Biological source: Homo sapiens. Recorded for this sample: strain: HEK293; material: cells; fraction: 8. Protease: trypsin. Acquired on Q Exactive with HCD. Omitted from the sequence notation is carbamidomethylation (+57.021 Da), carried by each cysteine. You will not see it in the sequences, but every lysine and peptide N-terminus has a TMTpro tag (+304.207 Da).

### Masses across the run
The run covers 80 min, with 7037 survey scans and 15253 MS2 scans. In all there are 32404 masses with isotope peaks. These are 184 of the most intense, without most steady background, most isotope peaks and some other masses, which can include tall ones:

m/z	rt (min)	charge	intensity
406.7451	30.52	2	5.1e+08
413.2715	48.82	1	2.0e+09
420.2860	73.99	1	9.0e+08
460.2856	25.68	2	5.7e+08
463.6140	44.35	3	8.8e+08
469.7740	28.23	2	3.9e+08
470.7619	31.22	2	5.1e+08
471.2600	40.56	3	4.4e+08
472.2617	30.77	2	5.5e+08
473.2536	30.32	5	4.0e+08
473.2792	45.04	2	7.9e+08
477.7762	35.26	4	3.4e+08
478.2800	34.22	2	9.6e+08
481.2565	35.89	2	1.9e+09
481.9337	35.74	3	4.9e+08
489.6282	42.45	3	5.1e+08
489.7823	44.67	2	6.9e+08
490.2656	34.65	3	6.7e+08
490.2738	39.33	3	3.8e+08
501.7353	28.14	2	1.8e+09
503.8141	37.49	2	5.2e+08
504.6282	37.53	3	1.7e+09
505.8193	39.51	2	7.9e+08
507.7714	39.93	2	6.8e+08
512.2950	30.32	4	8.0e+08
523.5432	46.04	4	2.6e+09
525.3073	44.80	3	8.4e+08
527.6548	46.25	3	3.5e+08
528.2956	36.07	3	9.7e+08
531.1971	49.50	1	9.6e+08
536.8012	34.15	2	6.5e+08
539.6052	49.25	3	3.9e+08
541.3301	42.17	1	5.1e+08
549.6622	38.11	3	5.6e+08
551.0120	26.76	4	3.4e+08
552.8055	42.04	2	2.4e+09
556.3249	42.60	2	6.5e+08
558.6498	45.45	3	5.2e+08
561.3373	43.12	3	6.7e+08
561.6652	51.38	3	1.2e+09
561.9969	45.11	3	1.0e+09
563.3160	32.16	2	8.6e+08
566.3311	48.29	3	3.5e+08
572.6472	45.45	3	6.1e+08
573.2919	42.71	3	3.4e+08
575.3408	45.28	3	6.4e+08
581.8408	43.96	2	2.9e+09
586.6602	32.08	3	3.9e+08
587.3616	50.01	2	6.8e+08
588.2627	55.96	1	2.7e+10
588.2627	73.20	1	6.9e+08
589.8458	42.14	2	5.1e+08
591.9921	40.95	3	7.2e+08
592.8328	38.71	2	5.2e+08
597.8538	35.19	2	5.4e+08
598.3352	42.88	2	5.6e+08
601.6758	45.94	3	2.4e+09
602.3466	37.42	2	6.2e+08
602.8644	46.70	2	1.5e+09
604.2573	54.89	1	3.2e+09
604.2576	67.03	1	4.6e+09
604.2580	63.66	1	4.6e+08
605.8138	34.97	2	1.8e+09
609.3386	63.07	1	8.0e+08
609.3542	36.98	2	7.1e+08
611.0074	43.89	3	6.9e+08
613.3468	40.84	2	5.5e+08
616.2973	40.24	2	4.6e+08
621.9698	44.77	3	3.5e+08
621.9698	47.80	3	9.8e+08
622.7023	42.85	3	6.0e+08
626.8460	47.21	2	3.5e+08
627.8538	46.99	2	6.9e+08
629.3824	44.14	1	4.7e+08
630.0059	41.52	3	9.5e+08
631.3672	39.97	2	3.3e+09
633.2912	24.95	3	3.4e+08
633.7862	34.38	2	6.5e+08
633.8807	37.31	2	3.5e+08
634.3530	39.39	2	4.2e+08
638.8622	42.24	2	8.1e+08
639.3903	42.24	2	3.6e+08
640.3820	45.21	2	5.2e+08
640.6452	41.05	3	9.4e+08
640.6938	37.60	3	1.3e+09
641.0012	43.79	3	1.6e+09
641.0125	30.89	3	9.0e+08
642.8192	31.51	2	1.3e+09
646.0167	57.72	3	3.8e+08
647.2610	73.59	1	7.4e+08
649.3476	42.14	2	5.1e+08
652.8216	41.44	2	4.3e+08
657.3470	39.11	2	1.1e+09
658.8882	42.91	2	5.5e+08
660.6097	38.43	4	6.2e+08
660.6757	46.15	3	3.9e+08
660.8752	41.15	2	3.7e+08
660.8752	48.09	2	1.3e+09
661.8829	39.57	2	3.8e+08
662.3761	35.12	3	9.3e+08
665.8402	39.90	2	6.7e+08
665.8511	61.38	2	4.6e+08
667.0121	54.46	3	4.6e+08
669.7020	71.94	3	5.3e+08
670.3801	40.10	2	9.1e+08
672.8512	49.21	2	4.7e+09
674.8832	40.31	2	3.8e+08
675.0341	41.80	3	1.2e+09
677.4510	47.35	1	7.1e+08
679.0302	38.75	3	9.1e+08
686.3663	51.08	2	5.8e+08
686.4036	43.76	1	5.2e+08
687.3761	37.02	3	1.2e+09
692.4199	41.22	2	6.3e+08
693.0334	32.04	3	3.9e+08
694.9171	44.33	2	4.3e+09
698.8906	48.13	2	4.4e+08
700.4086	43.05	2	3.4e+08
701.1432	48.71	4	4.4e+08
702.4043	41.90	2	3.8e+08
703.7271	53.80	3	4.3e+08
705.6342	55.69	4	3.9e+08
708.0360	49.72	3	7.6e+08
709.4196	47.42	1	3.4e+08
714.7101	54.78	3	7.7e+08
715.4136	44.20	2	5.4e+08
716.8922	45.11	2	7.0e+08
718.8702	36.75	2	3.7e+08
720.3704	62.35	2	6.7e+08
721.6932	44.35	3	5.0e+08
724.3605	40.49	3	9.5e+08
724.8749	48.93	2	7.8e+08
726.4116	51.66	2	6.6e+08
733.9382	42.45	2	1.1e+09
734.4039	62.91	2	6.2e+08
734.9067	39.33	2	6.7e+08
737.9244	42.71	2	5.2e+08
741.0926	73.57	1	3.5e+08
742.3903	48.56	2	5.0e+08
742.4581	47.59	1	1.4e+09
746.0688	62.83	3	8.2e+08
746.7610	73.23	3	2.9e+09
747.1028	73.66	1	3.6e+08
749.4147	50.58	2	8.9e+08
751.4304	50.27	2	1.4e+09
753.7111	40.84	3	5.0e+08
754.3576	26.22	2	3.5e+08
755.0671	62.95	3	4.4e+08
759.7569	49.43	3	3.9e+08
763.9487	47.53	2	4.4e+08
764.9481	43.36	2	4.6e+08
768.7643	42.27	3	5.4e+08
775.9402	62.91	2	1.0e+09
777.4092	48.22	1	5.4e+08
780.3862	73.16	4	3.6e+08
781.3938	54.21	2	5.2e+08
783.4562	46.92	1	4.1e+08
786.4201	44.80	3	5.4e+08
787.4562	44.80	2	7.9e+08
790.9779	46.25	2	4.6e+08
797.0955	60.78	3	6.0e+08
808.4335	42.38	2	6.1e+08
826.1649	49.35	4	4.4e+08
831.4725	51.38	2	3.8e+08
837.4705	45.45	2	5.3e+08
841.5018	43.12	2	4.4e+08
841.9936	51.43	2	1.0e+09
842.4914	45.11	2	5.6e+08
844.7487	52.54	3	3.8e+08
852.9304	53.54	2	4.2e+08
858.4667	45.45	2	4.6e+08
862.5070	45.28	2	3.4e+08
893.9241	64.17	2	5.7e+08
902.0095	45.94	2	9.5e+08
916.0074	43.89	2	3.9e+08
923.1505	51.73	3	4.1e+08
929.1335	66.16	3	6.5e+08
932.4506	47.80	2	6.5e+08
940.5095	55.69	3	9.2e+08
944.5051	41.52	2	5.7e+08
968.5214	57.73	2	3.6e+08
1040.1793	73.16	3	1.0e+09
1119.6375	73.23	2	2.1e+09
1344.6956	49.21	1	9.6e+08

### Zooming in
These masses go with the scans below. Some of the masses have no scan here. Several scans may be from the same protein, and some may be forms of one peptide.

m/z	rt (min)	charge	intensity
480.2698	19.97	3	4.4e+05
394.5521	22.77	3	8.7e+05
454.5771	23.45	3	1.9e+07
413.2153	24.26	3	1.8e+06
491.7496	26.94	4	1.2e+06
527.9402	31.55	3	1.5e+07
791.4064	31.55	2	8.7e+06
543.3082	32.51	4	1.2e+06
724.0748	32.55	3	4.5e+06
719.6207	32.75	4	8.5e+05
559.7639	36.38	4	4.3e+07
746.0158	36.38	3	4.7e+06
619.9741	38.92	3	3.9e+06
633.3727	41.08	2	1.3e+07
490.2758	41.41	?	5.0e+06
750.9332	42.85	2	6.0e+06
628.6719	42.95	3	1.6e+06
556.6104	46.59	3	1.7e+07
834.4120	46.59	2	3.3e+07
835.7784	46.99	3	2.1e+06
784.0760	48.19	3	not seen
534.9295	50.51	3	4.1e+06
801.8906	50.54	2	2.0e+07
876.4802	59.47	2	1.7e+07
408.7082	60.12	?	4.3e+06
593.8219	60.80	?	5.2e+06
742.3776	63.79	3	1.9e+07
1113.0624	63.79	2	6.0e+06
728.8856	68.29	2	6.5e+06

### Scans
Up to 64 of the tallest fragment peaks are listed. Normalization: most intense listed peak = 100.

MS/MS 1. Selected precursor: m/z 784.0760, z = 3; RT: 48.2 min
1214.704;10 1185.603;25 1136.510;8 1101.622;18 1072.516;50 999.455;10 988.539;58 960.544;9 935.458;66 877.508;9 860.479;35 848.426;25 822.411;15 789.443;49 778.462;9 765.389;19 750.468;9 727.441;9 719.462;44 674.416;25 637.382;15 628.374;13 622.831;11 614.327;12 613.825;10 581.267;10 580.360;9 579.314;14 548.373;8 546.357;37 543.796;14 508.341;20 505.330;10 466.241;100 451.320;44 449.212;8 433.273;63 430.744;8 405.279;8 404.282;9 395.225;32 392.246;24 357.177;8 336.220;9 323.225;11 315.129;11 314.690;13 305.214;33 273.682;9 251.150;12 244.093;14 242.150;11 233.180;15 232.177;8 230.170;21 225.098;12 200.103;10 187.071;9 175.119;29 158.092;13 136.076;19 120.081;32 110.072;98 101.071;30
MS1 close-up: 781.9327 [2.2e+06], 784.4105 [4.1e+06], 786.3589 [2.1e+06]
Rank 1: QLQDAQILHSM[Oxidation]AIDSGFR
How sure: 0.99
Identified fragments: 101.071 -> Imm-Q | 110.072 -> Imm-H | 120.081 -> Imm-F | 158.092 -> y1-NH3+ | 175.119 -> y1+ | 187.071 -> int DA | 200.103 -> int AQ | 225.098 -> int HS | 242.150 -> int LQ | 244.093 -> int QD | 251.150 -> int LH | 305.214 -> cleaved tag | 315.129 -> int QDA | 357.177 -> int LQD | 405.279 -> a1+ | 433.273 -> b1+ | 449.212 -> y4-NH3+ | 466.241 -> y4+ | 546.357 -> b2+ | 581.267 -> y5+ | 674.416 -> b3+ | 765.389 -> y7+ | 789.443 -> b4+ | 848.426 -> y8-CH4SO+ | 860.479 -> b5+ | 935.458 -> y9-CH4SO+ | 960.544 -> a6+ | 988.539 -> b6+ | 999.455 -> y9+ | 1072.516 -> y10-CH4SO+ | 1101.622 -> b7+ | 1136.510 -> y10+ | 1185.603 -> y11-CH4SO+ | 1214.704 -> b8+

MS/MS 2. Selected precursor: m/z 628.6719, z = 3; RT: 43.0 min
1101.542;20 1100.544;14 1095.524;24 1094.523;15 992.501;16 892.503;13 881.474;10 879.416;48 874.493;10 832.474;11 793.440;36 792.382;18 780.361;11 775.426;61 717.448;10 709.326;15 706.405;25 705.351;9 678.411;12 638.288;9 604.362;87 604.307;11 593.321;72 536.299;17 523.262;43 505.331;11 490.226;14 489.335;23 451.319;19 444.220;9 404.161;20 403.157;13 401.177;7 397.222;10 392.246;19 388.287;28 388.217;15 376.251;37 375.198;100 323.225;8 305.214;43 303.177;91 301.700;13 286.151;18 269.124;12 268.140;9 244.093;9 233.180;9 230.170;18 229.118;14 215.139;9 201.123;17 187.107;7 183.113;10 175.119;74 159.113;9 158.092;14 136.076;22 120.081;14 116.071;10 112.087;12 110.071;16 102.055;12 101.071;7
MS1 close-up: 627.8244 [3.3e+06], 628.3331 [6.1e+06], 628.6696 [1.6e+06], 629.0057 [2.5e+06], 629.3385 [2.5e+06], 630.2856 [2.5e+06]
Rank 1: SGSGISVISSTSVDQR
How sure: 0.99
Identified fragments: 101.071 -> Imm-Q | 112.087 -> Imm-R-NH3 | 158.092 -> y1-NH3+ | 175.119 -> y1+ | 286.151 -> y2-NH3+ | 303.177 -> y2+ | 305.214 -> cleaved tag | 392.246 -> b1+ | 401.177 -> y3-NH3+ | 536.299 -> b3+ | 593.321 -> b4+ | 604.307 -> y5+ | 678.411 -> a5+ | 705.351 -> y6+ | 706.405 -> b5+ | 775.426 -> b6-H2O+ | 792.382 -> y7+ | 793.440 -> b6+ | 874.493 -> b7-H2O+ | 879.416 -> y8+ | 892.503 -> b7+ | 992.501 -> y9+

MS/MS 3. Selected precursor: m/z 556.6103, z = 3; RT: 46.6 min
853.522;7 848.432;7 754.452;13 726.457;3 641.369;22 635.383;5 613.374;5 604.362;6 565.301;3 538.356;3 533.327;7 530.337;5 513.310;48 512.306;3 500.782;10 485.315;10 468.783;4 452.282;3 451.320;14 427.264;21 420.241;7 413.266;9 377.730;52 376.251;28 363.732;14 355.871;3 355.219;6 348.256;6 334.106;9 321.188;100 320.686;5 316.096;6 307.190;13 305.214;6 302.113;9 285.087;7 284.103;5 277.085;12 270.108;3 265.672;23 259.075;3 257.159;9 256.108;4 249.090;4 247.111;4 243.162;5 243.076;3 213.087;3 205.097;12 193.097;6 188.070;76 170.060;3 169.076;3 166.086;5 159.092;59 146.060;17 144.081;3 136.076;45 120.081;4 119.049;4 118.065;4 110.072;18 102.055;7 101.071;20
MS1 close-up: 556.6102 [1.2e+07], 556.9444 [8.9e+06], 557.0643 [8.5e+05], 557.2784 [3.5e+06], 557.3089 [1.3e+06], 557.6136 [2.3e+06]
Rank 1: AHQLVM[Oxidation]EGYNW
How sure: 0.99
Identified fragments: 101.071 -> Imm-Q | 102.055 -> Imm-E | 110.072 -> Imm-H | 136.076 -> Imm-Y | 159.092 -> Imm-W | 205.097 -> y1+ | 247.111 -> int VM[Oxidation] | 249.090 -> int M[Oxidation]E-CO | 257.159 -> b2++ | 259.075 -> int M[Oxidation]E-H2O | 277.085 -> int M[Oxidation]E | 302.113 -> y2-NH3+ | 305.214 -> cleaved tag | 316.096 -> int M[Oxidation]EG-H2O | 321.188 -> b3++ | 334.106 -> int M[Oxidation]EG | 348.256 -> a1+ | 376.251 -> b1+ | 377.730 -> b4++ | 427.264 -> b5++ | 485.315 -> a2+ | 500.782 -> b6++ | 513.310 -> b2+ | 565.301 -> b7++ | 613.374 -> a3+ | 641.369 -> b3+ | 726.457 -> a4+ | 754.452 -> b4+ | 853.522 -> b5+

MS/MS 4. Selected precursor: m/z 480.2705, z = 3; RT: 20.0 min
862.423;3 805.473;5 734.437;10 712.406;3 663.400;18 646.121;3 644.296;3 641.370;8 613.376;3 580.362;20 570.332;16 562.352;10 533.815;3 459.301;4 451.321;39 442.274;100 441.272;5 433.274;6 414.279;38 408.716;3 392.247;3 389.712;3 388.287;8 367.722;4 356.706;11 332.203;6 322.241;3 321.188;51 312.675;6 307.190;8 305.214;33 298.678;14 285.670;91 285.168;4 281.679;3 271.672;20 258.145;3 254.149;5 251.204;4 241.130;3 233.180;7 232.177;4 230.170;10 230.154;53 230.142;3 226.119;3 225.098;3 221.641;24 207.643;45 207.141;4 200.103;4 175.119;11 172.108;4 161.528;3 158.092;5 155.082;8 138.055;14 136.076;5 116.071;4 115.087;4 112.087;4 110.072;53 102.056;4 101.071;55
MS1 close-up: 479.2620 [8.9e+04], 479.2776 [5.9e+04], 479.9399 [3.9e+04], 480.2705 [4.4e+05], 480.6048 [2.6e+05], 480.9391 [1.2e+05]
Rank 1: HQAAM[Oxidation]EK
How sure: 0.99
Identified fragments: 101.071 -> Imm-Q | 102.056 -> Imm-E | 110.072 -> Imm-H | 172.108 -> int QA-CO | 200.103 -> int QA | 221.641 -> b1++ | 281.679 -> y2-H2O++ | 285.670 -> b2++ | 305.214 -> cleaved tag | 312.675 -> b3-NH3++ | 321.188 -> b3++ | 356.706 -> b4++ | 414.279 -> a1+ | 442.274 -> b1+ | 451.321 -> y1+ | 562.352 -> y2-H2O+ | 570.332 -> b2+ | 580.362 -> y2+ | 613.376 -> a3+ | 641.370 -> b3+ | 663.400 -> y3-CH4SO+ | 712.406 -> b4+ | 734.437 -> y4-CH4SO+ | 805.473 -> y5-CH4SO+

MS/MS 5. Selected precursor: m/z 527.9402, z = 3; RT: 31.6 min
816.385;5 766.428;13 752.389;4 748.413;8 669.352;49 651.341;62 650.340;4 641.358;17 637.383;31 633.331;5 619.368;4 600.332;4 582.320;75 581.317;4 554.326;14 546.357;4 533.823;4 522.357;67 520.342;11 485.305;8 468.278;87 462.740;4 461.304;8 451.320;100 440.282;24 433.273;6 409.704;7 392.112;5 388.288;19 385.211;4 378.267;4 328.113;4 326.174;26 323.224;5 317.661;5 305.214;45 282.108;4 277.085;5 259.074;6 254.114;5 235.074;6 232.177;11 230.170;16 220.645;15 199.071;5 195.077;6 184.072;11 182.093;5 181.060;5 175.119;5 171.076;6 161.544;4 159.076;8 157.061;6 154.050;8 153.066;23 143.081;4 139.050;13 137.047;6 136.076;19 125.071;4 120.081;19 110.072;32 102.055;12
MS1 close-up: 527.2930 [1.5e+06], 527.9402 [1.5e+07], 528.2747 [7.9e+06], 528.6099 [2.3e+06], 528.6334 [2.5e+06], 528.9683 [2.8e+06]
Rank 1: YNSM[Oxidation]EDAK
How sure: 0.99
Identified fragments: 102.055 -> Imm-E | 136.076 -> Imm-Y | 235.074 -> int SM[Oxidation] | 259.074 -> int M[Oxidation]E-H2O | 277.085 -> int M[Oxidation]E | 305.214 -> cleaved tag | 392.112 -> int M[Oxidation]ED | 440.282 -> a1+ | 451.320 -> y1+ | 468.278 -> b1+ | 522.357 -> y2+ | 554.326 -> a2+ | 582.320 -> b2+ | 619.368 -> y3-H2O+ | 637.383 -> y3+ | 641.358 -> a3+ | 651.341 -> b3-H2O+ | 669.352 -> b3+ | 748.413 -> y4-H2O+ | 752.389 -> b4-CH4SO+ | 766.428 -> y4+ | 816.385 -> b4+

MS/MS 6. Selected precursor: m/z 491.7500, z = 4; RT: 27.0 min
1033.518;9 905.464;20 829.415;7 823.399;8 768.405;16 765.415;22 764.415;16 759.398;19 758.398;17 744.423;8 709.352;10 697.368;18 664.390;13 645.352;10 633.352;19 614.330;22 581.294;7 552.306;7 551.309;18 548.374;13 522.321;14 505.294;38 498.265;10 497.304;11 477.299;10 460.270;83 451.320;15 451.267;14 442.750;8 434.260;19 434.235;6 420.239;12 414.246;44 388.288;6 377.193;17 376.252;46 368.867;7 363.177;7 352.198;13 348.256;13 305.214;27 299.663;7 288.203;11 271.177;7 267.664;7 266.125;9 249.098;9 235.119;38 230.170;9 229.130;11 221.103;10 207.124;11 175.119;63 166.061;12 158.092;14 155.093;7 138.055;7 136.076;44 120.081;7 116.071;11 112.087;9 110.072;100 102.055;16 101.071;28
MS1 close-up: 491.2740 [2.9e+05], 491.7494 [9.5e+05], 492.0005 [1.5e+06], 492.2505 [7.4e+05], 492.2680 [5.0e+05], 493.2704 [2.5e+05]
Rank 1: AEQPHQHAM[Oxidation]YYLR
How sure: 0.99
Identified fragments: 101.071 -> Imm-Q | 102.055 -> Imm-E | 110.072 -> Imm-H | 112.087 -> Imm-R-NH3 | 136.076 -> Imm-Y | 158.092 -> y1-NH3+ | 175.119 -> y1+ | 271.177 -> y2-NH3+ | 288.203 -> y2+ | 305.214 -> cleaved tag | 348.256 -> a1+ | 363.177 -> int QPH | 376.252 -> b1+ | 434.235 -> b5++ | 451.267 -> y3+ | 477.299 -> a2+ | 498.265 -> b6++ | 505.294 -> b2+ | 614.330 -> y4+ | 633.352 -> b3+ | 697.368 -> y5-CH4SO+ | 768.405 -> y6-CH4SO+ | 905.464 -> y7-CH4SO+ | 1033.518 -> y8-CH4SO+

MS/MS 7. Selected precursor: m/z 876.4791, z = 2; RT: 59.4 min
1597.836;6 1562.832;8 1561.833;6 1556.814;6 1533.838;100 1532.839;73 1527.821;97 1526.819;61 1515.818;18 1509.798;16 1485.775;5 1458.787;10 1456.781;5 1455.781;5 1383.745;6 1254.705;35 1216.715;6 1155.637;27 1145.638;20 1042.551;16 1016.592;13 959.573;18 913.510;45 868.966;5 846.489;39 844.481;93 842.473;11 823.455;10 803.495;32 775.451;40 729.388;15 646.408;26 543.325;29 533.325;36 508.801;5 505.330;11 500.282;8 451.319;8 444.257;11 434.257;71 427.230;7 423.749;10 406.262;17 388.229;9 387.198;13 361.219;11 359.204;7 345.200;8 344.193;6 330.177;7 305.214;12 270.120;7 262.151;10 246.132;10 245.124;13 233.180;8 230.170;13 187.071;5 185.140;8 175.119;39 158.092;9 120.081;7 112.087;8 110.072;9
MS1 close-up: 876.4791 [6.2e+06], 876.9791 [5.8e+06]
Rank 1: EVLEALGEVM[Oxidation]VSR
How sure: 0.99
Identified fragments: 112.087 -> Imm-R-NH3 | 158.092 -> y1-NH3+ | 175.119 -> y1+ | 245.124 -> y2-NH3+ | 262.151 -> y2+ | 305.214 -> cleaved tag | 344.193 -> y3-NH3+ | 361.219 -> y3+ | 406.262 -> a1+ | 434.257 -> b1+ | 444.257 -> y4-CH4SO+ | 505.330 -> a2+ | 533.325 -> b2+ | 543.325 -> y5-CH4SO+ | 646.408 -> b3+ | 729.388 -> y7-CH4SO+ | 775.451 -> b4+ | 842.473 -> y8-CH4SO+ | 844.481 -> p-CH4SO++ | 846.489 -> b5+ | 913.510 -> y9-CH4SO+ | 959.573 -> b6+ | 1016.592 -> b7+ | 1042.551 -> y10-CH4SO+ | 1145.638 -> b8+ | 1155.637 -> y11-CH4SO+ | 1254.705 -> y12-CH4SO+

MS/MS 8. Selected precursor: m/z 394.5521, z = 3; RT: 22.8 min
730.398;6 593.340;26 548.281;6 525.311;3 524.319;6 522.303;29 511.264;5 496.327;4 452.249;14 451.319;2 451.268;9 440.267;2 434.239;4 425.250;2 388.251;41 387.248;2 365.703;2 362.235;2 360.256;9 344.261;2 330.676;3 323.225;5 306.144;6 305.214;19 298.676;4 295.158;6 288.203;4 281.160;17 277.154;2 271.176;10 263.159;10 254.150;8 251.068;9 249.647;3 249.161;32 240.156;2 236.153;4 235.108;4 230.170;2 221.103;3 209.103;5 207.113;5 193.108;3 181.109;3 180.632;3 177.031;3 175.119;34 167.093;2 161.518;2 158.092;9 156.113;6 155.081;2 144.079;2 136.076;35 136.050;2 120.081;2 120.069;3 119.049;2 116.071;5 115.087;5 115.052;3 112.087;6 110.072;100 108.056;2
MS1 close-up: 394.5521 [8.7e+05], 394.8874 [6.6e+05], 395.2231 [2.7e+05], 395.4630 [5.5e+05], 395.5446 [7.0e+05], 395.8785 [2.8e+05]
Rank 1: M[Oxidation]HAAYIR
How sure: 0.99
Identified fragments: 110.072 -> Imm-H | 112.087 -> Imm-R-NH3 | 136.076 -> Imm-Y | 158.092 -> y1-NH3+ | 175.119 -> y1+ | 181.109 -> int HA-CO | 207.113 -> int AY-CO | 209.103 -> int HA | 235.108 -> int AY | 249.161 -> int YI-CO | 271.176 -> y2-NH3+ | 277.154 -> int YI | 288.203 -> y2+ | 295.158 -> b2++ | 305.214 -> cleaved tag | 306.144 -> int AAY | 330.676 -> b3++ | 365.703 -> y6++ | 434.239 -> y3-NH3+ | 451.268 -> y3+ | 452.249 -> b1+ | 522.303 -> y4+ | 525.311 -> b2-CH4SO+ | 593.340 -> y5+ | 730.398 -> y6+

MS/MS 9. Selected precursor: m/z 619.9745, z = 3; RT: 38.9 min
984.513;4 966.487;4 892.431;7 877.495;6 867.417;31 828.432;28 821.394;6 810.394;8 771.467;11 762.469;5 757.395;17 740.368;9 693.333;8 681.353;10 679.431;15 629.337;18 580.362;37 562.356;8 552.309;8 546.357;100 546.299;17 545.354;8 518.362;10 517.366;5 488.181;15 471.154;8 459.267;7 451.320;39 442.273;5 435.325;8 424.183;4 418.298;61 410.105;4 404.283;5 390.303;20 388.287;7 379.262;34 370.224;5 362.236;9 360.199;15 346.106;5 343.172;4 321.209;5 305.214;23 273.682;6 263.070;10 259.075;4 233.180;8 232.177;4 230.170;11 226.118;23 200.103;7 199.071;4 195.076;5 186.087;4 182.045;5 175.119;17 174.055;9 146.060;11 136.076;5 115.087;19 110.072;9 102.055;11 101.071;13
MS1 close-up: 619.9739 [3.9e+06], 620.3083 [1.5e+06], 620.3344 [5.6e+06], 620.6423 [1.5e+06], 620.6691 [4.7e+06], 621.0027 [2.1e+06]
Rank 1: unknown

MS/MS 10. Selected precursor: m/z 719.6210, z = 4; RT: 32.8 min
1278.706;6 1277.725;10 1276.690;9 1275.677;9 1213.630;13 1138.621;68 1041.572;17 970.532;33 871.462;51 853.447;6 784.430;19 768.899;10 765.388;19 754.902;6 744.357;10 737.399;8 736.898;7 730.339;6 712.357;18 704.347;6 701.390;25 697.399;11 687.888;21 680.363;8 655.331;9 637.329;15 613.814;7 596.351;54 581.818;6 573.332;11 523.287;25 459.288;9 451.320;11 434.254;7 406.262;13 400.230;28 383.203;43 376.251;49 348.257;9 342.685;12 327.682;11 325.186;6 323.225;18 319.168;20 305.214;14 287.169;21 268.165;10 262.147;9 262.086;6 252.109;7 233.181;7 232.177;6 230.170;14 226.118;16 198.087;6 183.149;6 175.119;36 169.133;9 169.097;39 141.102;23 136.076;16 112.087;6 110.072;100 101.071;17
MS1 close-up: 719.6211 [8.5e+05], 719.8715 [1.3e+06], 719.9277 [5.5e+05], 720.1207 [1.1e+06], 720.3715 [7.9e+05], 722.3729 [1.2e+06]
Rank 1: AM[Oxidation]NQPLNHM[Oxidation]NLHPAVSSTPVPQR
How sure: 0.99
Identified fragments: 101.071 -> Imm-Q | 110.072 -> Imm-H | 112.087 -> Imm-R-NH3 | 141.102 -> int PA-CO | 169.097 -> int PA | 175.119 -> y1+ | 226.118 -> int QP | 252.109 -> int NH | 262.086 -> int M[Oxidation]N | 268.165 -> int PAV | 305.214 -> cleaved tag | 325.186 -> int PLN | 348.257 -> a1+ | 376.251 -> b1+ | 383.203 -> y3-NH3+ | 400.230 -> y3+ | 459.288 -> b2-CH4SO+ | 523.287 -> b2+ | 573.332 -> b3-CH4SO+ | 596.351 -> y5+ | 613.814 -> b8++ | 637.329 -> b3+ | 697.399 -> y6+ | 701.390 -> b4-CH4SO+ | 744.357 -> b10++ | 765.388 -> b4+ | 784.430 -> y7+ | 853.447 -> y8-H2O+ | 871.462 -> y8+ | 970.532 -> y9+ | 1041.572 -> y10+ | 1138.621 -> y11+ | 1275.677 -> y12+ | 1276.690 -> y12+ isotope

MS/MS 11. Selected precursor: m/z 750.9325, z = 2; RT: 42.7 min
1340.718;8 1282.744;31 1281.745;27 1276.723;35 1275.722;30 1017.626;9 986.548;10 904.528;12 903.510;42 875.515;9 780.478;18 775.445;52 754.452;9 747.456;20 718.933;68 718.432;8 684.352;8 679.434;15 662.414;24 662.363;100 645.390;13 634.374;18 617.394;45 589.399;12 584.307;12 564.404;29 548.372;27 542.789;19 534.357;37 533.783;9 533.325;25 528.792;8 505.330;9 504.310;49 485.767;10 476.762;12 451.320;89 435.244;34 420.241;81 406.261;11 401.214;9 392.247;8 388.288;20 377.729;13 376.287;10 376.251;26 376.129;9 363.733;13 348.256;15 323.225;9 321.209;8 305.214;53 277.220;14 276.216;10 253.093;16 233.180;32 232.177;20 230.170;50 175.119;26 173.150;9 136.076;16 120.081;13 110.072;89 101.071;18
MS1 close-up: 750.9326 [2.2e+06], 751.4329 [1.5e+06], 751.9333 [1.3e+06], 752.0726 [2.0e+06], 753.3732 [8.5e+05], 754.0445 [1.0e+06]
Rank 1: DLEIQM[Oxidation]K
How sure: 0.98
Identified fragments: 101.071 -> Imm-Q | 305.214 -> cleaved tag | 392.247 -> a1+ | 420.241 -> b1+ | 451.320 -> y1+ | 505.330 -> a2+ | 533.325 -> b2+ | 534.357 -> y2-CH4SO+ | 634.374 -> a3+ | 662.363 -> b3+ | 662.414 -> y3-CH4SO+ | 718.933 -> p-CH4SO++ | 747.456 -> a4+ | 775.445 -> b4+ | 875.515 -> a5+ | 903.510 -> b5+ | 986.548 -> b6-CH4SO+ | 1017.626 -> y6-CH4SO+

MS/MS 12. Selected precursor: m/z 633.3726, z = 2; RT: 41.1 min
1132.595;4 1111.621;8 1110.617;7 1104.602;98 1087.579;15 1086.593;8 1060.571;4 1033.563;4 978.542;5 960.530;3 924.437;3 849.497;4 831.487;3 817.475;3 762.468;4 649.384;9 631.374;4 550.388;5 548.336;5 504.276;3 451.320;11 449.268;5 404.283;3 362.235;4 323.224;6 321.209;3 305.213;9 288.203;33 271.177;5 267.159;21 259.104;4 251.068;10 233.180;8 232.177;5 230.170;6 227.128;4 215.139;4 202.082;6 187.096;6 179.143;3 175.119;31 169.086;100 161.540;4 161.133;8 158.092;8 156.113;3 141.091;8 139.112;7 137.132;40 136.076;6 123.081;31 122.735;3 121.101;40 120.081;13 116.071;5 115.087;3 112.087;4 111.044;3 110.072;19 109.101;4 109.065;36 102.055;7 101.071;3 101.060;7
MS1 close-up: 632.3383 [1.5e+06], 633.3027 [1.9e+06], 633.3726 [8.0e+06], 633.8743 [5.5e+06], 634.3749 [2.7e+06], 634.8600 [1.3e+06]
Rank 1: GSVTLSEIR
How sure: 0.99
Identified fragments: 102.055 -> Imm-E | 112.087 -> Imm-R-NH3 | 158.092 -> y1-NH3+ | 175.119 -> y1+ | 271.177 -> y2-NH3+ | 288.203 -> y2+ | 305.213 -> cleaved tag | 362.235 -> b1+ | 449.268 -> b2+ | 504.276 -> y4+ | 548.336 -> b3+ | 631.374 -> b4-H2O+ | 649.384 -> b4+ | 762.468 -> b5+ | 817.475 -> y7+ | 831.487 -> b6-H2O+ | 849.497 -> b6+ | 960.530 -> b7-H2O+ | 978.542 -> b7+

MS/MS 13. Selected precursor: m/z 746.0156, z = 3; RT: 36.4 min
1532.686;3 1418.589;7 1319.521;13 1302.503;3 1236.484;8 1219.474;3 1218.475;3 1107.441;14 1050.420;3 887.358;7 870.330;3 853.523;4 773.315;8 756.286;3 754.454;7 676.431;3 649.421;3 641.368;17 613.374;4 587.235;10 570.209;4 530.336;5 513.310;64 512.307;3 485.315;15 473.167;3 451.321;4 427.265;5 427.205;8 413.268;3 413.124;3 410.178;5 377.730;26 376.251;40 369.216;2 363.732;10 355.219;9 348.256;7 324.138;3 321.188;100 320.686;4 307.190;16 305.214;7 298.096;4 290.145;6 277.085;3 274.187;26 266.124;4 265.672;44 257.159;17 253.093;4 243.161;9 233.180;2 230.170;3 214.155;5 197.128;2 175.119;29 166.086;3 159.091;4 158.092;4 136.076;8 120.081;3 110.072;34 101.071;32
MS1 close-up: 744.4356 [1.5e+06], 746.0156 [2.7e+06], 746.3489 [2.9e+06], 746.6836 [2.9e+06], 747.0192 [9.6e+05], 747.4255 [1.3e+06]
Relative to scan 3, the neutral mass is about 568.22 Da heavier. The peaks in common include scan 3's b2+, b2++, b3+, b3++, b4+, b4++, b5+ and b5++. Shifted by that mass: that scan's y1+ to 773.315 (y5+ here).
Rank 1: AHQLVM[Oxidation]EGYNWCHDR
How sure: 0.99
Identified fragments: 101.071 -> Imm-Q | 110.072 -> Imm-H | 136.076 -> Imm-Y | 158.092 -> y1-NH3+ | 159.091 -> Imm-W | 175.119 -> y1+ | 253.093 -> int HD | 257.159 -> b2++ | 266.124 -> int HQ | 277.085 -> int M[Oxidation]E | 290.145 -> y2+ | 298.096 -> int CH | 305.214 -> cleaved tag | 321.188 -> b3++ | 348.256 -> a1+ | 369.216 -> b4-NH3++ | 376.251 -> b1+ | 377.730 -> b4++ | 410.178 -> y3-NH3+ | 413.124 -> int CHD | 427.205 -> y3+ | 427.265 -> b5++ | 485.315 -> a2+ | 513.310 -> b2+ | 570.209 -> y4-NH3+ | 587.235 -> y4+ | 613.374 -> a3+ | 641.368 -> b3+ | 754.454 -> b4+ | 756.286 -> y5-NH3+ | 773.315 -> y5+ | 853.523 -> b5+ | 870.330 -> y6-NH3+ | 887.358 -> y6+ | 1050.420 -> y7+ | 1107.441 -> y8+ | 1218.475 -> y9-H2O+ | 1219.474 -> y9-H2O+ isotope | 1236.484 -> y9+ | 1319.521 -> y10-CH4SO+ | 1418.589 -> y11-CH4SO+

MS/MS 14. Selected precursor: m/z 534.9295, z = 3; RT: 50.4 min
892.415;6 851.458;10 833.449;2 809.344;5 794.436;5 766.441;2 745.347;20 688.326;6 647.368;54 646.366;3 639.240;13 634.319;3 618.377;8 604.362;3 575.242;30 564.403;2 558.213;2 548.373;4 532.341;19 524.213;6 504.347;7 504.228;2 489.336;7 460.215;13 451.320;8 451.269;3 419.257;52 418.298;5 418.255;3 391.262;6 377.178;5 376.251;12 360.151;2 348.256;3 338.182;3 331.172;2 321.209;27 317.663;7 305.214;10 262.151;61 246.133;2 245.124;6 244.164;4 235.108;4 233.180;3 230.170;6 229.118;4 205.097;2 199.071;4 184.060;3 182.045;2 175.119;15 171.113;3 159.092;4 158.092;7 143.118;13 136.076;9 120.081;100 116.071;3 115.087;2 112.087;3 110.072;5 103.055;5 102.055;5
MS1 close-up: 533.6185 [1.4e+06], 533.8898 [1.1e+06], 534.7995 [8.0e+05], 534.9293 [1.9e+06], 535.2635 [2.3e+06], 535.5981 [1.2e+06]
Rank 1: NLDFGIDM[Oxidation]DSR
How sure: 0.99
Identified fragments: 112.087 -> Imm-R-NH3 | 120.081 -> Imm-F | 143.118 -> int GI-CO | 158.092 -> y1-NH3+ | 171.113 -> int GI | 175.119 -> y1+ | 205.097 -> int FG | 229.118 -> int LD | 245.124 -> y2-NH3+ | 262.151 -> y2+ | 305.214 -> cleaved tag | 360.151 -> y3-NH3+ | 377.178 -> y3+ | 391.262 -> a1+ | 419.257 -> b1+ | 460.215 -> y4-CH4SO+ | 504.347 -> a2+ | 524.213 -> y4+ | 532.341 -> b2+ | 575.242 -> y5-CH4SO+ | 639.240 -> y5+ | 647.368 -> b3+ | 688.326 -> y6-CH4SO+ | 745.347 -> y7-CH4SO+ | 766.441 -> a4+ | 794.436 -> b4+ | 809.344 -> y7+ | 833.449 -> b5-H2O+ | 851.458 -> b5+ | 892.415 -> y8-CH4SO+

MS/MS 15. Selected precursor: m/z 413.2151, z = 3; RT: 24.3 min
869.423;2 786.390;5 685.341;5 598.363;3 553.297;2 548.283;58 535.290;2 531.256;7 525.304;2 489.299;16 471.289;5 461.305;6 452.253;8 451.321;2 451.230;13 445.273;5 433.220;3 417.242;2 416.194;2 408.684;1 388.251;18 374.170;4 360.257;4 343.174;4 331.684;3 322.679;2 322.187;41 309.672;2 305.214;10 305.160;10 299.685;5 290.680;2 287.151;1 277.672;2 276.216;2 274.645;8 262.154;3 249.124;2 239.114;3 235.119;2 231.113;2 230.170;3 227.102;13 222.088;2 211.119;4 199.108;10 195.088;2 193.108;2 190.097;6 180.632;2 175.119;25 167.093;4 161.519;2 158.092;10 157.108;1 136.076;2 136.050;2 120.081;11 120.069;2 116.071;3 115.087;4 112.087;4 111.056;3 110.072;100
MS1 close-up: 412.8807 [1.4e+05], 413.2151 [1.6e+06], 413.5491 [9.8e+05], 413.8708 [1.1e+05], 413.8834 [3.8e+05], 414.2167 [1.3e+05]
Rank 1: M[Oxidation]THPEFR
How sure: 0.99
Identified fragments: 110.072 -> Imm-H | 112.087 -> Imm-R-NH3 | 120.081 -> Imm-F | 157.108 -> y1-H2O+ | 158.092 -> y1-NH3+ | 175.119 -> y1+ | 199.108 -> int PE-CO | 211.119 -> int TH-CO | 227.102 -> int PE | 235.119 -> int HP | 239.114 -> int TH | 274.645 -> y4++ | 305.160 -> y2-NH3+ | 305.214 -> cleaved tag | 322.187 -> y2+ | 343.174 -> y5++ | 374.170 -> int PEF | 433.220 -> y3-H2O+ | 451.230 -> y3+ | 452.253 -> b1+ | 489.299 -> b2-CH4SO+ | 525.304 -> a2+ | 531.256 -> y4-NH3+ | 535.290 -> b2-H2O+ | 548.283 -> y4+ | 553.297 -> b2+ | 685.341 -> y5+ | 786.390 -> y6+

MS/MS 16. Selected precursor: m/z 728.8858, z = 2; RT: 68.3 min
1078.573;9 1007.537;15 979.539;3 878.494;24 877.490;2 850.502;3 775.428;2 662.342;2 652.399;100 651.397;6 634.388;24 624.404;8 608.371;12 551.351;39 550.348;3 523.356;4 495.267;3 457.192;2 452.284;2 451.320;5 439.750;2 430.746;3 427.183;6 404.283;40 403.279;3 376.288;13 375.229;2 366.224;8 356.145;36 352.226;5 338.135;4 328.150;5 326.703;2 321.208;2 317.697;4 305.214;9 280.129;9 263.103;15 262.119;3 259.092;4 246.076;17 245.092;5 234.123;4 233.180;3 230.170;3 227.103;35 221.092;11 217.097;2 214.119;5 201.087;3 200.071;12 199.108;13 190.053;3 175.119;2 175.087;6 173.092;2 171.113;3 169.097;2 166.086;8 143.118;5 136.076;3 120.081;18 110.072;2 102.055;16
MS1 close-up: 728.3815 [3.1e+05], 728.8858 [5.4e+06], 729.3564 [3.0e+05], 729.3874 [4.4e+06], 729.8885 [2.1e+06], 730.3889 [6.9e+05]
Rank 1: VFTPEEAVNF
How sure: 0.99
Identified fragments: 102.055 -> Imm-E | 120.081 -> Imm-F | 143.118 -> int AV-CO | 166.086 -> y1+ | 171.113 -> int AV | 173.092 -> int EA-CO | 199.108 -> int TP | 201.087 -> int EA | 214.119 -> int VN | 227.103 -> int PE | 259.092 -> int EE | 262.119 -> y2-H2O+ | 263.103 -> y2-NH3+ | 280.129 -> y2+ | 305.214 -> cleaved tag | 328.150 -> int TPE | 338.135 -> int PEE-H2O | 356.145 -> int PEE | 376.288 -> a1+ | 404.283 -> b1+ | 427.183 -> int PEEA | 457.192 -> int TPEE | 523.356 -> a2+ | 551.351 -> b2+ | 624.404 -> a3+ | 634.388 -> b3-H2O+ | 652.399 -> b3+ | 850.502 -> a5+ | 878.494 -> b5+ | 979.539 -> a6+ | 1007.537 -> b6+ | 1078.573 -> b7+

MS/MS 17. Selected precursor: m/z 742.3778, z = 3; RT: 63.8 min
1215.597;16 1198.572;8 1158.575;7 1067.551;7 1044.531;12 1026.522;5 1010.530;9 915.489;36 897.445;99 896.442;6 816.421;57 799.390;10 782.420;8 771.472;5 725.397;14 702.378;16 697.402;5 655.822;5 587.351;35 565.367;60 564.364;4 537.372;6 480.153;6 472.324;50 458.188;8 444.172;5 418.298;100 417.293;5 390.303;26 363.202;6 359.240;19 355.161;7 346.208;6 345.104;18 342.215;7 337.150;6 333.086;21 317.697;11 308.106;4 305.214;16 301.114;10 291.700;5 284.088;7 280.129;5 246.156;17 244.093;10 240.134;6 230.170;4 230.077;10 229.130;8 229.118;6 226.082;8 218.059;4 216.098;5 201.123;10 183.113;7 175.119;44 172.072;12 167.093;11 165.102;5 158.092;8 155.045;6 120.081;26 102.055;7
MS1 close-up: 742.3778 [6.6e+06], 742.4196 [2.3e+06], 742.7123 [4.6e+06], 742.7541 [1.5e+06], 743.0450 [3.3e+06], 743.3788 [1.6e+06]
Rank 1: IFCGDLGNEVNDDILAR
How sure: 0.99
Identified fragments: 102.055 -> Imm-E | 120.081 -> Imm-F | 158.092 -> y1-NH3+ | 172.072 -> int GN | 175.119 -> y1+ | 201.123 -> int DL-CO | 216.098 -> int NE-CO | 218.059 -> int CG | 226.082 -> int NE-H2O | 229.118 -> int DL | 229.130 -> y2-NH3+ | 230.077 -> int ND | 244.093 -> int NE | 246.156 -> y2+ | 301.114 -> int GNE | 305.214 -> cleaved tag | 308.106 -> int FC | 333.086 -> int CGD | 342.215 -> y3-NH3+ | 345.104 -> int NDD | 359.240 -> y3+ | 390.303 -> a1+ | 418.298 -> b1+ | 444.172 -> int VNDD | 458.188 -> int EVND | 472.324 -> y4+ | 480.153 -> int FCGD | 537.372 -> a2+ | 565.367 -> b2+ | 587.351 -> y5+ | 697.402 -> a3+ | 702.378 -> y6+ | 725.397 -> b3+ | 782.420 -> b4+ | 799.390 -> y7-NH3+ | 816.421 -> y7+ | 897.445 -> b5+ | 915.489 -> y8+ | 1010.530 -> b6+ | 1026.522 -> y9-H2O+ | 1044.531 -> y9+ | 1067.551 -> b7+ | 1158.575 -> y10+ | 1198.572 -> y11-NH3+ | 1215.597 -> y11+

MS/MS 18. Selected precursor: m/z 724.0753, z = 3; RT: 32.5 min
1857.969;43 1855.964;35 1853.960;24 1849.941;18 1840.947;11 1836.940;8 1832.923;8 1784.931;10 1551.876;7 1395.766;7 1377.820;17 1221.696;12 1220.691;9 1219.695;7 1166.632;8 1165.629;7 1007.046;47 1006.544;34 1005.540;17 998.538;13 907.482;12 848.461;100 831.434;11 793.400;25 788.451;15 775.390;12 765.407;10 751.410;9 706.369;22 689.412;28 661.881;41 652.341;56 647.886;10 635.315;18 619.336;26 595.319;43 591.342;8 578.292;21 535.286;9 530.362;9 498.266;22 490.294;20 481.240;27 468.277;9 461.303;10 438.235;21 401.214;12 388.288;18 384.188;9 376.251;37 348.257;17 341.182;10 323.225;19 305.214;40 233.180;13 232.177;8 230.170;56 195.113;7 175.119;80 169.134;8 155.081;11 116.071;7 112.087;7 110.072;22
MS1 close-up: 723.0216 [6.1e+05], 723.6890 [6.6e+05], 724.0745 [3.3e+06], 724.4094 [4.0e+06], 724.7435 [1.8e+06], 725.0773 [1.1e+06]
Rank 1: ANESSPKPVGPPPER
How sure: 0.99
Identified fragments: 112.087 -> Imm-R-NH3 | 155.081 -> int GP | 175.119 -> y1+ | 195.113 -> int PP | 305.214 -> cleaved tag | 348.257 -> a1+ | 376.251 -> b1+ | 384.188 -> y3-NH3+ | 401.214 -> y3+ | 481.240 -> y4-NH3+ | 490.294 -> b2+ | 498.266 -> y4+ | 530.362 -> int PK | 578.292 -> y5-NH3+ | 591.342 -> a3+ | 595.319 -> y5+ | 619.336 -> b3+ | 635.315 -> y6-NH3+ | 652.341 -> y6+ | 661.881 -> b7++ | 689.412 -> y10++ | 706.369 -> b4+ | 751.410 -> y7+ | 765.407 -> a5+ | 775.390 -> b5-H2O+ | 788.451 -> b10++ | 793.400 -> b5+ | 831.434 -> y8-NH3+ | 848.461 -> y8+ | 1377.820 -> y10+ | 1551.876 -> y12+

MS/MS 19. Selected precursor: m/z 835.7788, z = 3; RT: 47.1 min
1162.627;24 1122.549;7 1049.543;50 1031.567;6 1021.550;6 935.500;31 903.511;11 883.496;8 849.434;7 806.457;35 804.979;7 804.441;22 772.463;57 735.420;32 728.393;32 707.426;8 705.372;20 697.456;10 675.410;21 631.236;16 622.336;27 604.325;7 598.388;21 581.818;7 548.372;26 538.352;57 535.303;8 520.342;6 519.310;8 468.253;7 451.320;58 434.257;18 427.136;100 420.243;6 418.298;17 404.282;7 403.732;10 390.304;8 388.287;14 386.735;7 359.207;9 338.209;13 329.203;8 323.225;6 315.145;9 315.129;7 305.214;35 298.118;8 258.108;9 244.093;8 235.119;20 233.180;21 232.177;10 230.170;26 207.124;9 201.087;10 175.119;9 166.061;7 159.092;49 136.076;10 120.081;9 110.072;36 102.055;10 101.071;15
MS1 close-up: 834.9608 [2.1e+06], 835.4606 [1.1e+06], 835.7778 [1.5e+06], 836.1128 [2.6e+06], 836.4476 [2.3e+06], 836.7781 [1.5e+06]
Rank 1: ETSLAENIWQEQPHSK
How sure: 0.99
Identified fragments: 101.071 -> Imm-Q | 102.055 -> Imm-E | 110.072 -> Imm-H | 159.092 -> Imm-W | 201.087 -> int AE | 207.124 -> int PH-CO | 235.119 -> int PH | 244.093 -> int EN | 258.108 -> int QE | 305.214 -> cleaved tag | 315.129 -> int AEN | 315.145 -> int WQ | 329.203 -> y3-H2O++ | 338.209 -> y3++ | 386.735 -> y4++ | 434.257 -> b1+ | 451.320 -> y1+ | 520.342 -> y2-H2O+ | 535.303 -> b2+ | 538.352 -> y2+ | 604.325 -> b3-H2O+ | 622.336 -> b3+ | 675.410 -> y3+ | 707.426 -> a4+ | 735.420 -> b4+ | 772.463 -> y4+ | 806.457 -> b5+ | 883.496 -> y5-NH3+ | 935.500 -> b6+ | 1021.550 -> a7+ | 1049.543 -> b7+ | 1162.627 -> b8+

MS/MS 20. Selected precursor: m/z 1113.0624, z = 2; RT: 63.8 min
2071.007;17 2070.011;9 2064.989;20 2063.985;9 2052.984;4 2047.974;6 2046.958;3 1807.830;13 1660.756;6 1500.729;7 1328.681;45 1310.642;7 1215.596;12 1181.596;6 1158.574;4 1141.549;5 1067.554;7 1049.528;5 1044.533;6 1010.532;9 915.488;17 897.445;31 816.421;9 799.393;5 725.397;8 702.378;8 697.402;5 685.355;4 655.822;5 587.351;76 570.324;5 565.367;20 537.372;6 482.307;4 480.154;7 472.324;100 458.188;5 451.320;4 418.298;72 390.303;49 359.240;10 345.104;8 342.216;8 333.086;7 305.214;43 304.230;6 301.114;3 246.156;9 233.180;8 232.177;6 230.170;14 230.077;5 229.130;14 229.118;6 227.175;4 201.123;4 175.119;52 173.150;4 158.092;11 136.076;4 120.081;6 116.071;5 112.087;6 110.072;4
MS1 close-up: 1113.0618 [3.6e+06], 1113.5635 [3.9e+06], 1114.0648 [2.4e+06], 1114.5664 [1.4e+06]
The same neutral mass as scan 17, at another charge and at about the same time. The peaks in common include scan 17's y4+, y5+, y6+, y7+, y8+, y9+, y10+ and y11+.
Rank 1: IFCGDLGNEVNDDILAR
How sure: 0.99
Identified fragments: 112.087 -> Imm-R-NH3 | 120.081 -> Imm-F | 158.092 -> y1-NH3+ | 175.119 -> y1+ | 201.123 -> int DL-CO | 227.175 -> int IL | 229.118 -> int DL | 229.130 -> y2-NH3+ | 230.077 -> int ND | 246.156 -> y2+ | 301.114 -> int GNE | 305.214 -> cleaved tag | 333.086 -> int CGD | 342.216 -> y3-NH3+ | 345.104 -> int NDD | 359.240 -> y3+ | 390.303 -> a1+ | 418.298 -> b1+ | 458.188 -> int EVND | 472.324 -> y4+ | 480.154 -> int FCGD | 537.372 -> a2+ | 565.367 -> b2+ | 570.324 -> y5-NH3+ | 587.351 -> y5+ | 685.355 -> y6-NH3+ | 697.402 -> a3+ | 702.378 -> y6+ | 725.397 -> b3+ | 799.393 -> y7-NH3+ | 816.421 -> y7+ | 897.445 -> b5+ | 915.488 -> y8+ | 1010.532 -> b6+ | 1044.533 -> y9+ | 1067.554 -> b7+ | 1141.549 -> y10-NH3+ | 1158.574 -> y10+ | 1181.596 -> b8+ | 1215.596 -> y11+ | 1310.642 -> b9+ | 1328.681 -> y12+ | 1500.729 -> y14+ | 1660.756 -> y15+ | 1807.830 -> y16+

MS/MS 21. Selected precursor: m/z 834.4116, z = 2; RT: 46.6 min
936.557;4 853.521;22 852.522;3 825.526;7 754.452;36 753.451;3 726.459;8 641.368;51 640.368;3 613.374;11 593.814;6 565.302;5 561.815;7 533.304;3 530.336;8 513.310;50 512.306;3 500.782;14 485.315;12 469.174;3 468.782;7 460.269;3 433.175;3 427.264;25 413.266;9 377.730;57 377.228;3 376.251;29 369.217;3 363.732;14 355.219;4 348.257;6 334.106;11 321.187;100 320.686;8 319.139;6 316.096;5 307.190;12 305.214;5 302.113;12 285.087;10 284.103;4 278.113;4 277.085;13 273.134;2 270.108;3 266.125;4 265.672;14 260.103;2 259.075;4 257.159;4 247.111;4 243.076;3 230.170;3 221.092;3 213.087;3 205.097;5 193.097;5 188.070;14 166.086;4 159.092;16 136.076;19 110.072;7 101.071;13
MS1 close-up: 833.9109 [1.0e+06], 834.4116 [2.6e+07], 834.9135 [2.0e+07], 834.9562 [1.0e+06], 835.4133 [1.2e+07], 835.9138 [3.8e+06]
Same neutral mass as scan 3, in a different charge state and at about the same time. Recurring here: that scan's b2+, b3+, b4+, b5+, b5++, b6++, b7++ and y1+.
Rank 1: AHQLVM[Oxidation]EGYNW
How sure: 0.99
Identified fragments: 101.071 -> Imm-Q | 110.072 -> Imm-H | 136.076 -> Imm-Y | 159.092 -> Imm-W | 193.097 -> int GY-CO | 205.097 -> y1+ | 221.092 -> int GY | 247.111 -> int VM[Oxidation] | 259.075 -> int M[Oxidation]E-H2O | 266.125 -> int HQ | 277.085 -> int M[Oxidation]E | 278.113 -> int YN | 302.113 -> y2-NH3+ | 305.214 -> cleaved tag | 316.096 -> int M[Oxidation]EG-H2O | 319.139 -> y2+ | 334.106 -> int M[Oxidation]EG | 348.257 -> a1+ | 376.251 -> b1+ | 427.264 -> b5++ | 433.175 -> int VM[Oxidation]EG | 485.315 -> a2+ | 500.782 -> b6++ | 513.310 -> b2+ | 565.302 -> b7++ | 593.814 -> b8++ | 613.374 -> a3+ | 641.368 -> b3+ | 726.459 -> a4+ | 754.452 -> b4+ | 825.526 -> a5+ | 853.521 -> b5+ | 936.557 -> b6-CH4SO+

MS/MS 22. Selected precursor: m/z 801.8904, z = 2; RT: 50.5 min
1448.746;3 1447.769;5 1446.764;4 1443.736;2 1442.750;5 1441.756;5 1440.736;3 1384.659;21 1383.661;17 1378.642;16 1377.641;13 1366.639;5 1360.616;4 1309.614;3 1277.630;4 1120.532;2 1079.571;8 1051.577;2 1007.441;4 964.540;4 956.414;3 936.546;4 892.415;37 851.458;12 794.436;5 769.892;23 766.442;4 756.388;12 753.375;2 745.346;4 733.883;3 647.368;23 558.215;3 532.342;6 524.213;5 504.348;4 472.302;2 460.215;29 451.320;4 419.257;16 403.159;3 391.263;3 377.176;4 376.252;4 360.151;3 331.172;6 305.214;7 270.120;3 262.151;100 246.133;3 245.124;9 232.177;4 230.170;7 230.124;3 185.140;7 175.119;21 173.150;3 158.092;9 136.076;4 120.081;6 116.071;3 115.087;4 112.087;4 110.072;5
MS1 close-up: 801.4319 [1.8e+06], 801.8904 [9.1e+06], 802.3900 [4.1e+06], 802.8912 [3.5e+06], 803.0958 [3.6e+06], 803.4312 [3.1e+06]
The same neutral mass as scan 14, at another charge and at about the same time. The peaks in common include scan 14's b2+, b3+, b4+, b5+, y1+, y2+, y3+ and y4+.
Rank 1: NLDFGIDM[Oxidation]DSR
How sure: 0.99
Identified fragments: 112.087 -> Imm-R-NH3 | 120.081 -> Imm-F | 158.092 -> y1-NH3+ | 175.119 -> y1+ | 245.124 -> y2-NH3+ | 262.151 -> y2+ | 305.214 -> cleaved tag | 360.151 -> y3-NH3+ | 377.176 -> y3+ | 391.263 -> a1+ | 419.257 -> b1+ | 460.215 -> y4-CH4SO+ | 504.348 -> a2+ | 524.213 -> y4+ | 532.342 -> b2+ | 647.368 -> b3+ | 745.346 -> y7-CH4SO+ | 766.442 -> a4+ | 769.892 -> p-CH4SO++ | 794.436 -> b4+ | 851.458 -> b5+ | 892.415 -> y8-CH4SO+ | 936.546 -> a6+ | 956.414 -> y8+ | 964.540 -> b6+ | 1007.441 -> y9-CH4SO+ | 1051.577 -> a7+ | 1079.571 -> b7+ | 1120.532 -> y10-CH4SO+ | 1277.630 -> b9-CH4SO+

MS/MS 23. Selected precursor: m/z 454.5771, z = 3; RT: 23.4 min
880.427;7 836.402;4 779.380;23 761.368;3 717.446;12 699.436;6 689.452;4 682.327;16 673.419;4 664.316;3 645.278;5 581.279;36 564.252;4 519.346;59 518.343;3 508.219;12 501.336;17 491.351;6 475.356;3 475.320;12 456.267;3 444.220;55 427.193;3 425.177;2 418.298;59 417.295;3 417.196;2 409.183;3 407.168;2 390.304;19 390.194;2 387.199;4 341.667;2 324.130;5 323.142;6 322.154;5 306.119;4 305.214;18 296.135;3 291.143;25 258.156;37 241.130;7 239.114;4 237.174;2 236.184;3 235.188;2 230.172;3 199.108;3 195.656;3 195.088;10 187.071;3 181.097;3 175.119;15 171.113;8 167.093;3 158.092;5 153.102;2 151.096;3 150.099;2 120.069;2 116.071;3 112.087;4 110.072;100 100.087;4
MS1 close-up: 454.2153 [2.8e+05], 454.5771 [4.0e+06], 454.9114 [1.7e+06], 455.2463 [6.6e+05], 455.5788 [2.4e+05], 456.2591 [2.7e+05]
Rank 1: LTPTHGEM[Oxidation]R
How sure: 0.99
Identified fragments: 110.072 -> Imm-H | 112.087 -> Imm-R-NH3 | 158.092 -> y1-NH3+ | 167.093 -> int HG-CO | 171.113 -> int TP-CO | 175.119 -> y1+ | 181.097 -> int TP-H2O | 187.071 -> int GE | 195.088 -> int HG | 199.108 -> int TP | 239.114 -> int TH | 258.156 -> y2-CH4SO+ | 291.143 -> y5-CH4SO++ | 296.135 -> int THG | 305.214 -> cleaved tag | 306.119 -> int HGE-H2O | 322.154 -> y2+ | 323.142 -> y5++ | 324.130 -> int HGE | 387.199 -> y3-CH4SO+ | 390.304 -> a1+ | 418.298 -> b1+ | 425.177 -> int THGE | 444.220 -> y4-CH4SO+ | 456.267 -> b6++ | 491.351 -> a2+ | 501.336 -> b2-H2O+ | 508.219 -> y4+ | 519.346 -> b2+ | 581.279 -> y5-CH4SO+ | 645.278 -> y5+ | 682.327 -> y6-CH4SO+ | 689.452 -> a4+ | 699.436 -> b4-H2O+ | 717.446 -> b4+ | 779.380 -> y7-CH4SO+ | 880.427 -> y8-CH4SO+

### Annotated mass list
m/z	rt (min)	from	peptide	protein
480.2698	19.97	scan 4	HQAAM[Oxidation]EK	TAOK1
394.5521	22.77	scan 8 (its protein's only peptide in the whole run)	M[Oxidation]HAAYIR	NDUFS2 (rests on one peptide)
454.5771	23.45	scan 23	LTPTHGEM[Oxidation]R	ABCF1
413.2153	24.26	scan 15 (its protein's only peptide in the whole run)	M[Oxidation]THPEFR	ATP2B1 (rests on one peptide)
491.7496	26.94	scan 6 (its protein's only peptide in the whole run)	AEQPHQHAM[Oxidation]YYLR	IDE (rests on one peptide)
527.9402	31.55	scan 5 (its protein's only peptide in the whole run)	YNSM[Oxidation]EDAK	TXNDC5 (rests on one peptide)
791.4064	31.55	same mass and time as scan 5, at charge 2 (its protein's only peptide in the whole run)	YNSM[Oxidation]EDAK	TXNDC5 (rests on one peptide)
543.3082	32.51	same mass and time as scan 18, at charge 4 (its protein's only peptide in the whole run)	ANESSPKPVGPPPER	AIF1L (rests on one peptide)
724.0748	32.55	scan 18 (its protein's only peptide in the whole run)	ANESSPKPVGPPPER	AIF1L (rests on one peptide)
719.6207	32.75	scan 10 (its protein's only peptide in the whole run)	AM[Oxidation]NQPLNHM[Oxidation]NLHPAVSSTPVPQR	WWTR1 (rests on one peptide)
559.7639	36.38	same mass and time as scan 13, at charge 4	AHQLVM[Oxidation]EGYNWCHDR	PPP2CA (or a close relative)
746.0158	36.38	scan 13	AHQLVM[Oxidation]EGYNWCHDR	PPP2CA (or a close relative)
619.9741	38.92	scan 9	unknown	-
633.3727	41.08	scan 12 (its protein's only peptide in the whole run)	GSVTLSEIR	ANLN (rests on one peptide)
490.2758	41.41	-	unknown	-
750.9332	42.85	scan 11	DLEIQM[Oxidation]K	ARFGAP3
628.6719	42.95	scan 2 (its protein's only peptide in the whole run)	SGSGISVISSTSVDQR	ITSN1 (rests on one peptide)
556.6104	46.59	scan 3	AHQLVM[Oxidation]EGYNW	PPP2CA (or a close relative)
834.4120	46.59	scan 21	AHQLVM[Oxidation]EGYNW	PPP2CA (or a close relative)
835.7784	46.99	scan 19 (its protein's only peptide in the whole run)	ETSLAENIWQEQPHSK	BUB1B (rests on one peptide)
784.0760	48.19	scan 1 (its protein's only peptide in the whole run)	QLQDAQILHSM[Oxidation]AIDSGFR	TYW3 (rests on one peptide)
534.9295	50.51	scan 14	NLDFGIDM[Oxidation]DSR	ABCF1
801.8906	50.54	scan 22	NLDFGIDM[Oxidation]DSR	ABCF1
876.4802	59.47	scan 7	EVLEALGEVM[Oxidation]VSR	ABCF1
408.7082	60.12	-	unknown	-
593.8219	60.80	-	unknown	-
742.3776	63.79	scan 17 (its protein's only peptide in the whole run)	IFCGDLGNEVNDDILAR	RBM42 (rests on one peptide)
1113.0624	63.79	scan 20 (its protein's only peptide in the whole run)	IFCGDLGNEVNDDILAR	RBM42 (rests on one peptide)
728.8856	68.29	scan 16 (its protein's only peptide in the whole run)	VFTPEEAVNF	ILKAP (rests on one peptide)

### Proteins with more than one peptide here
- Scans 3, 13 and 21: 2 peptides of Serine/threonine-protein phosphatase 2A catalytic subunit alpha isoform (PPP2CA, P67775). These scans cover residues 240-254 of its 309 residues. Each could also come from a close relative.
- Scans 7, 14, 22 and 23: 3 peptides of ATP-binding cassette sub-family F member 1 (ABCF1, Q8NE71). These scans cover residues 643-653, 675-683 and 830-842 of its 845 residues.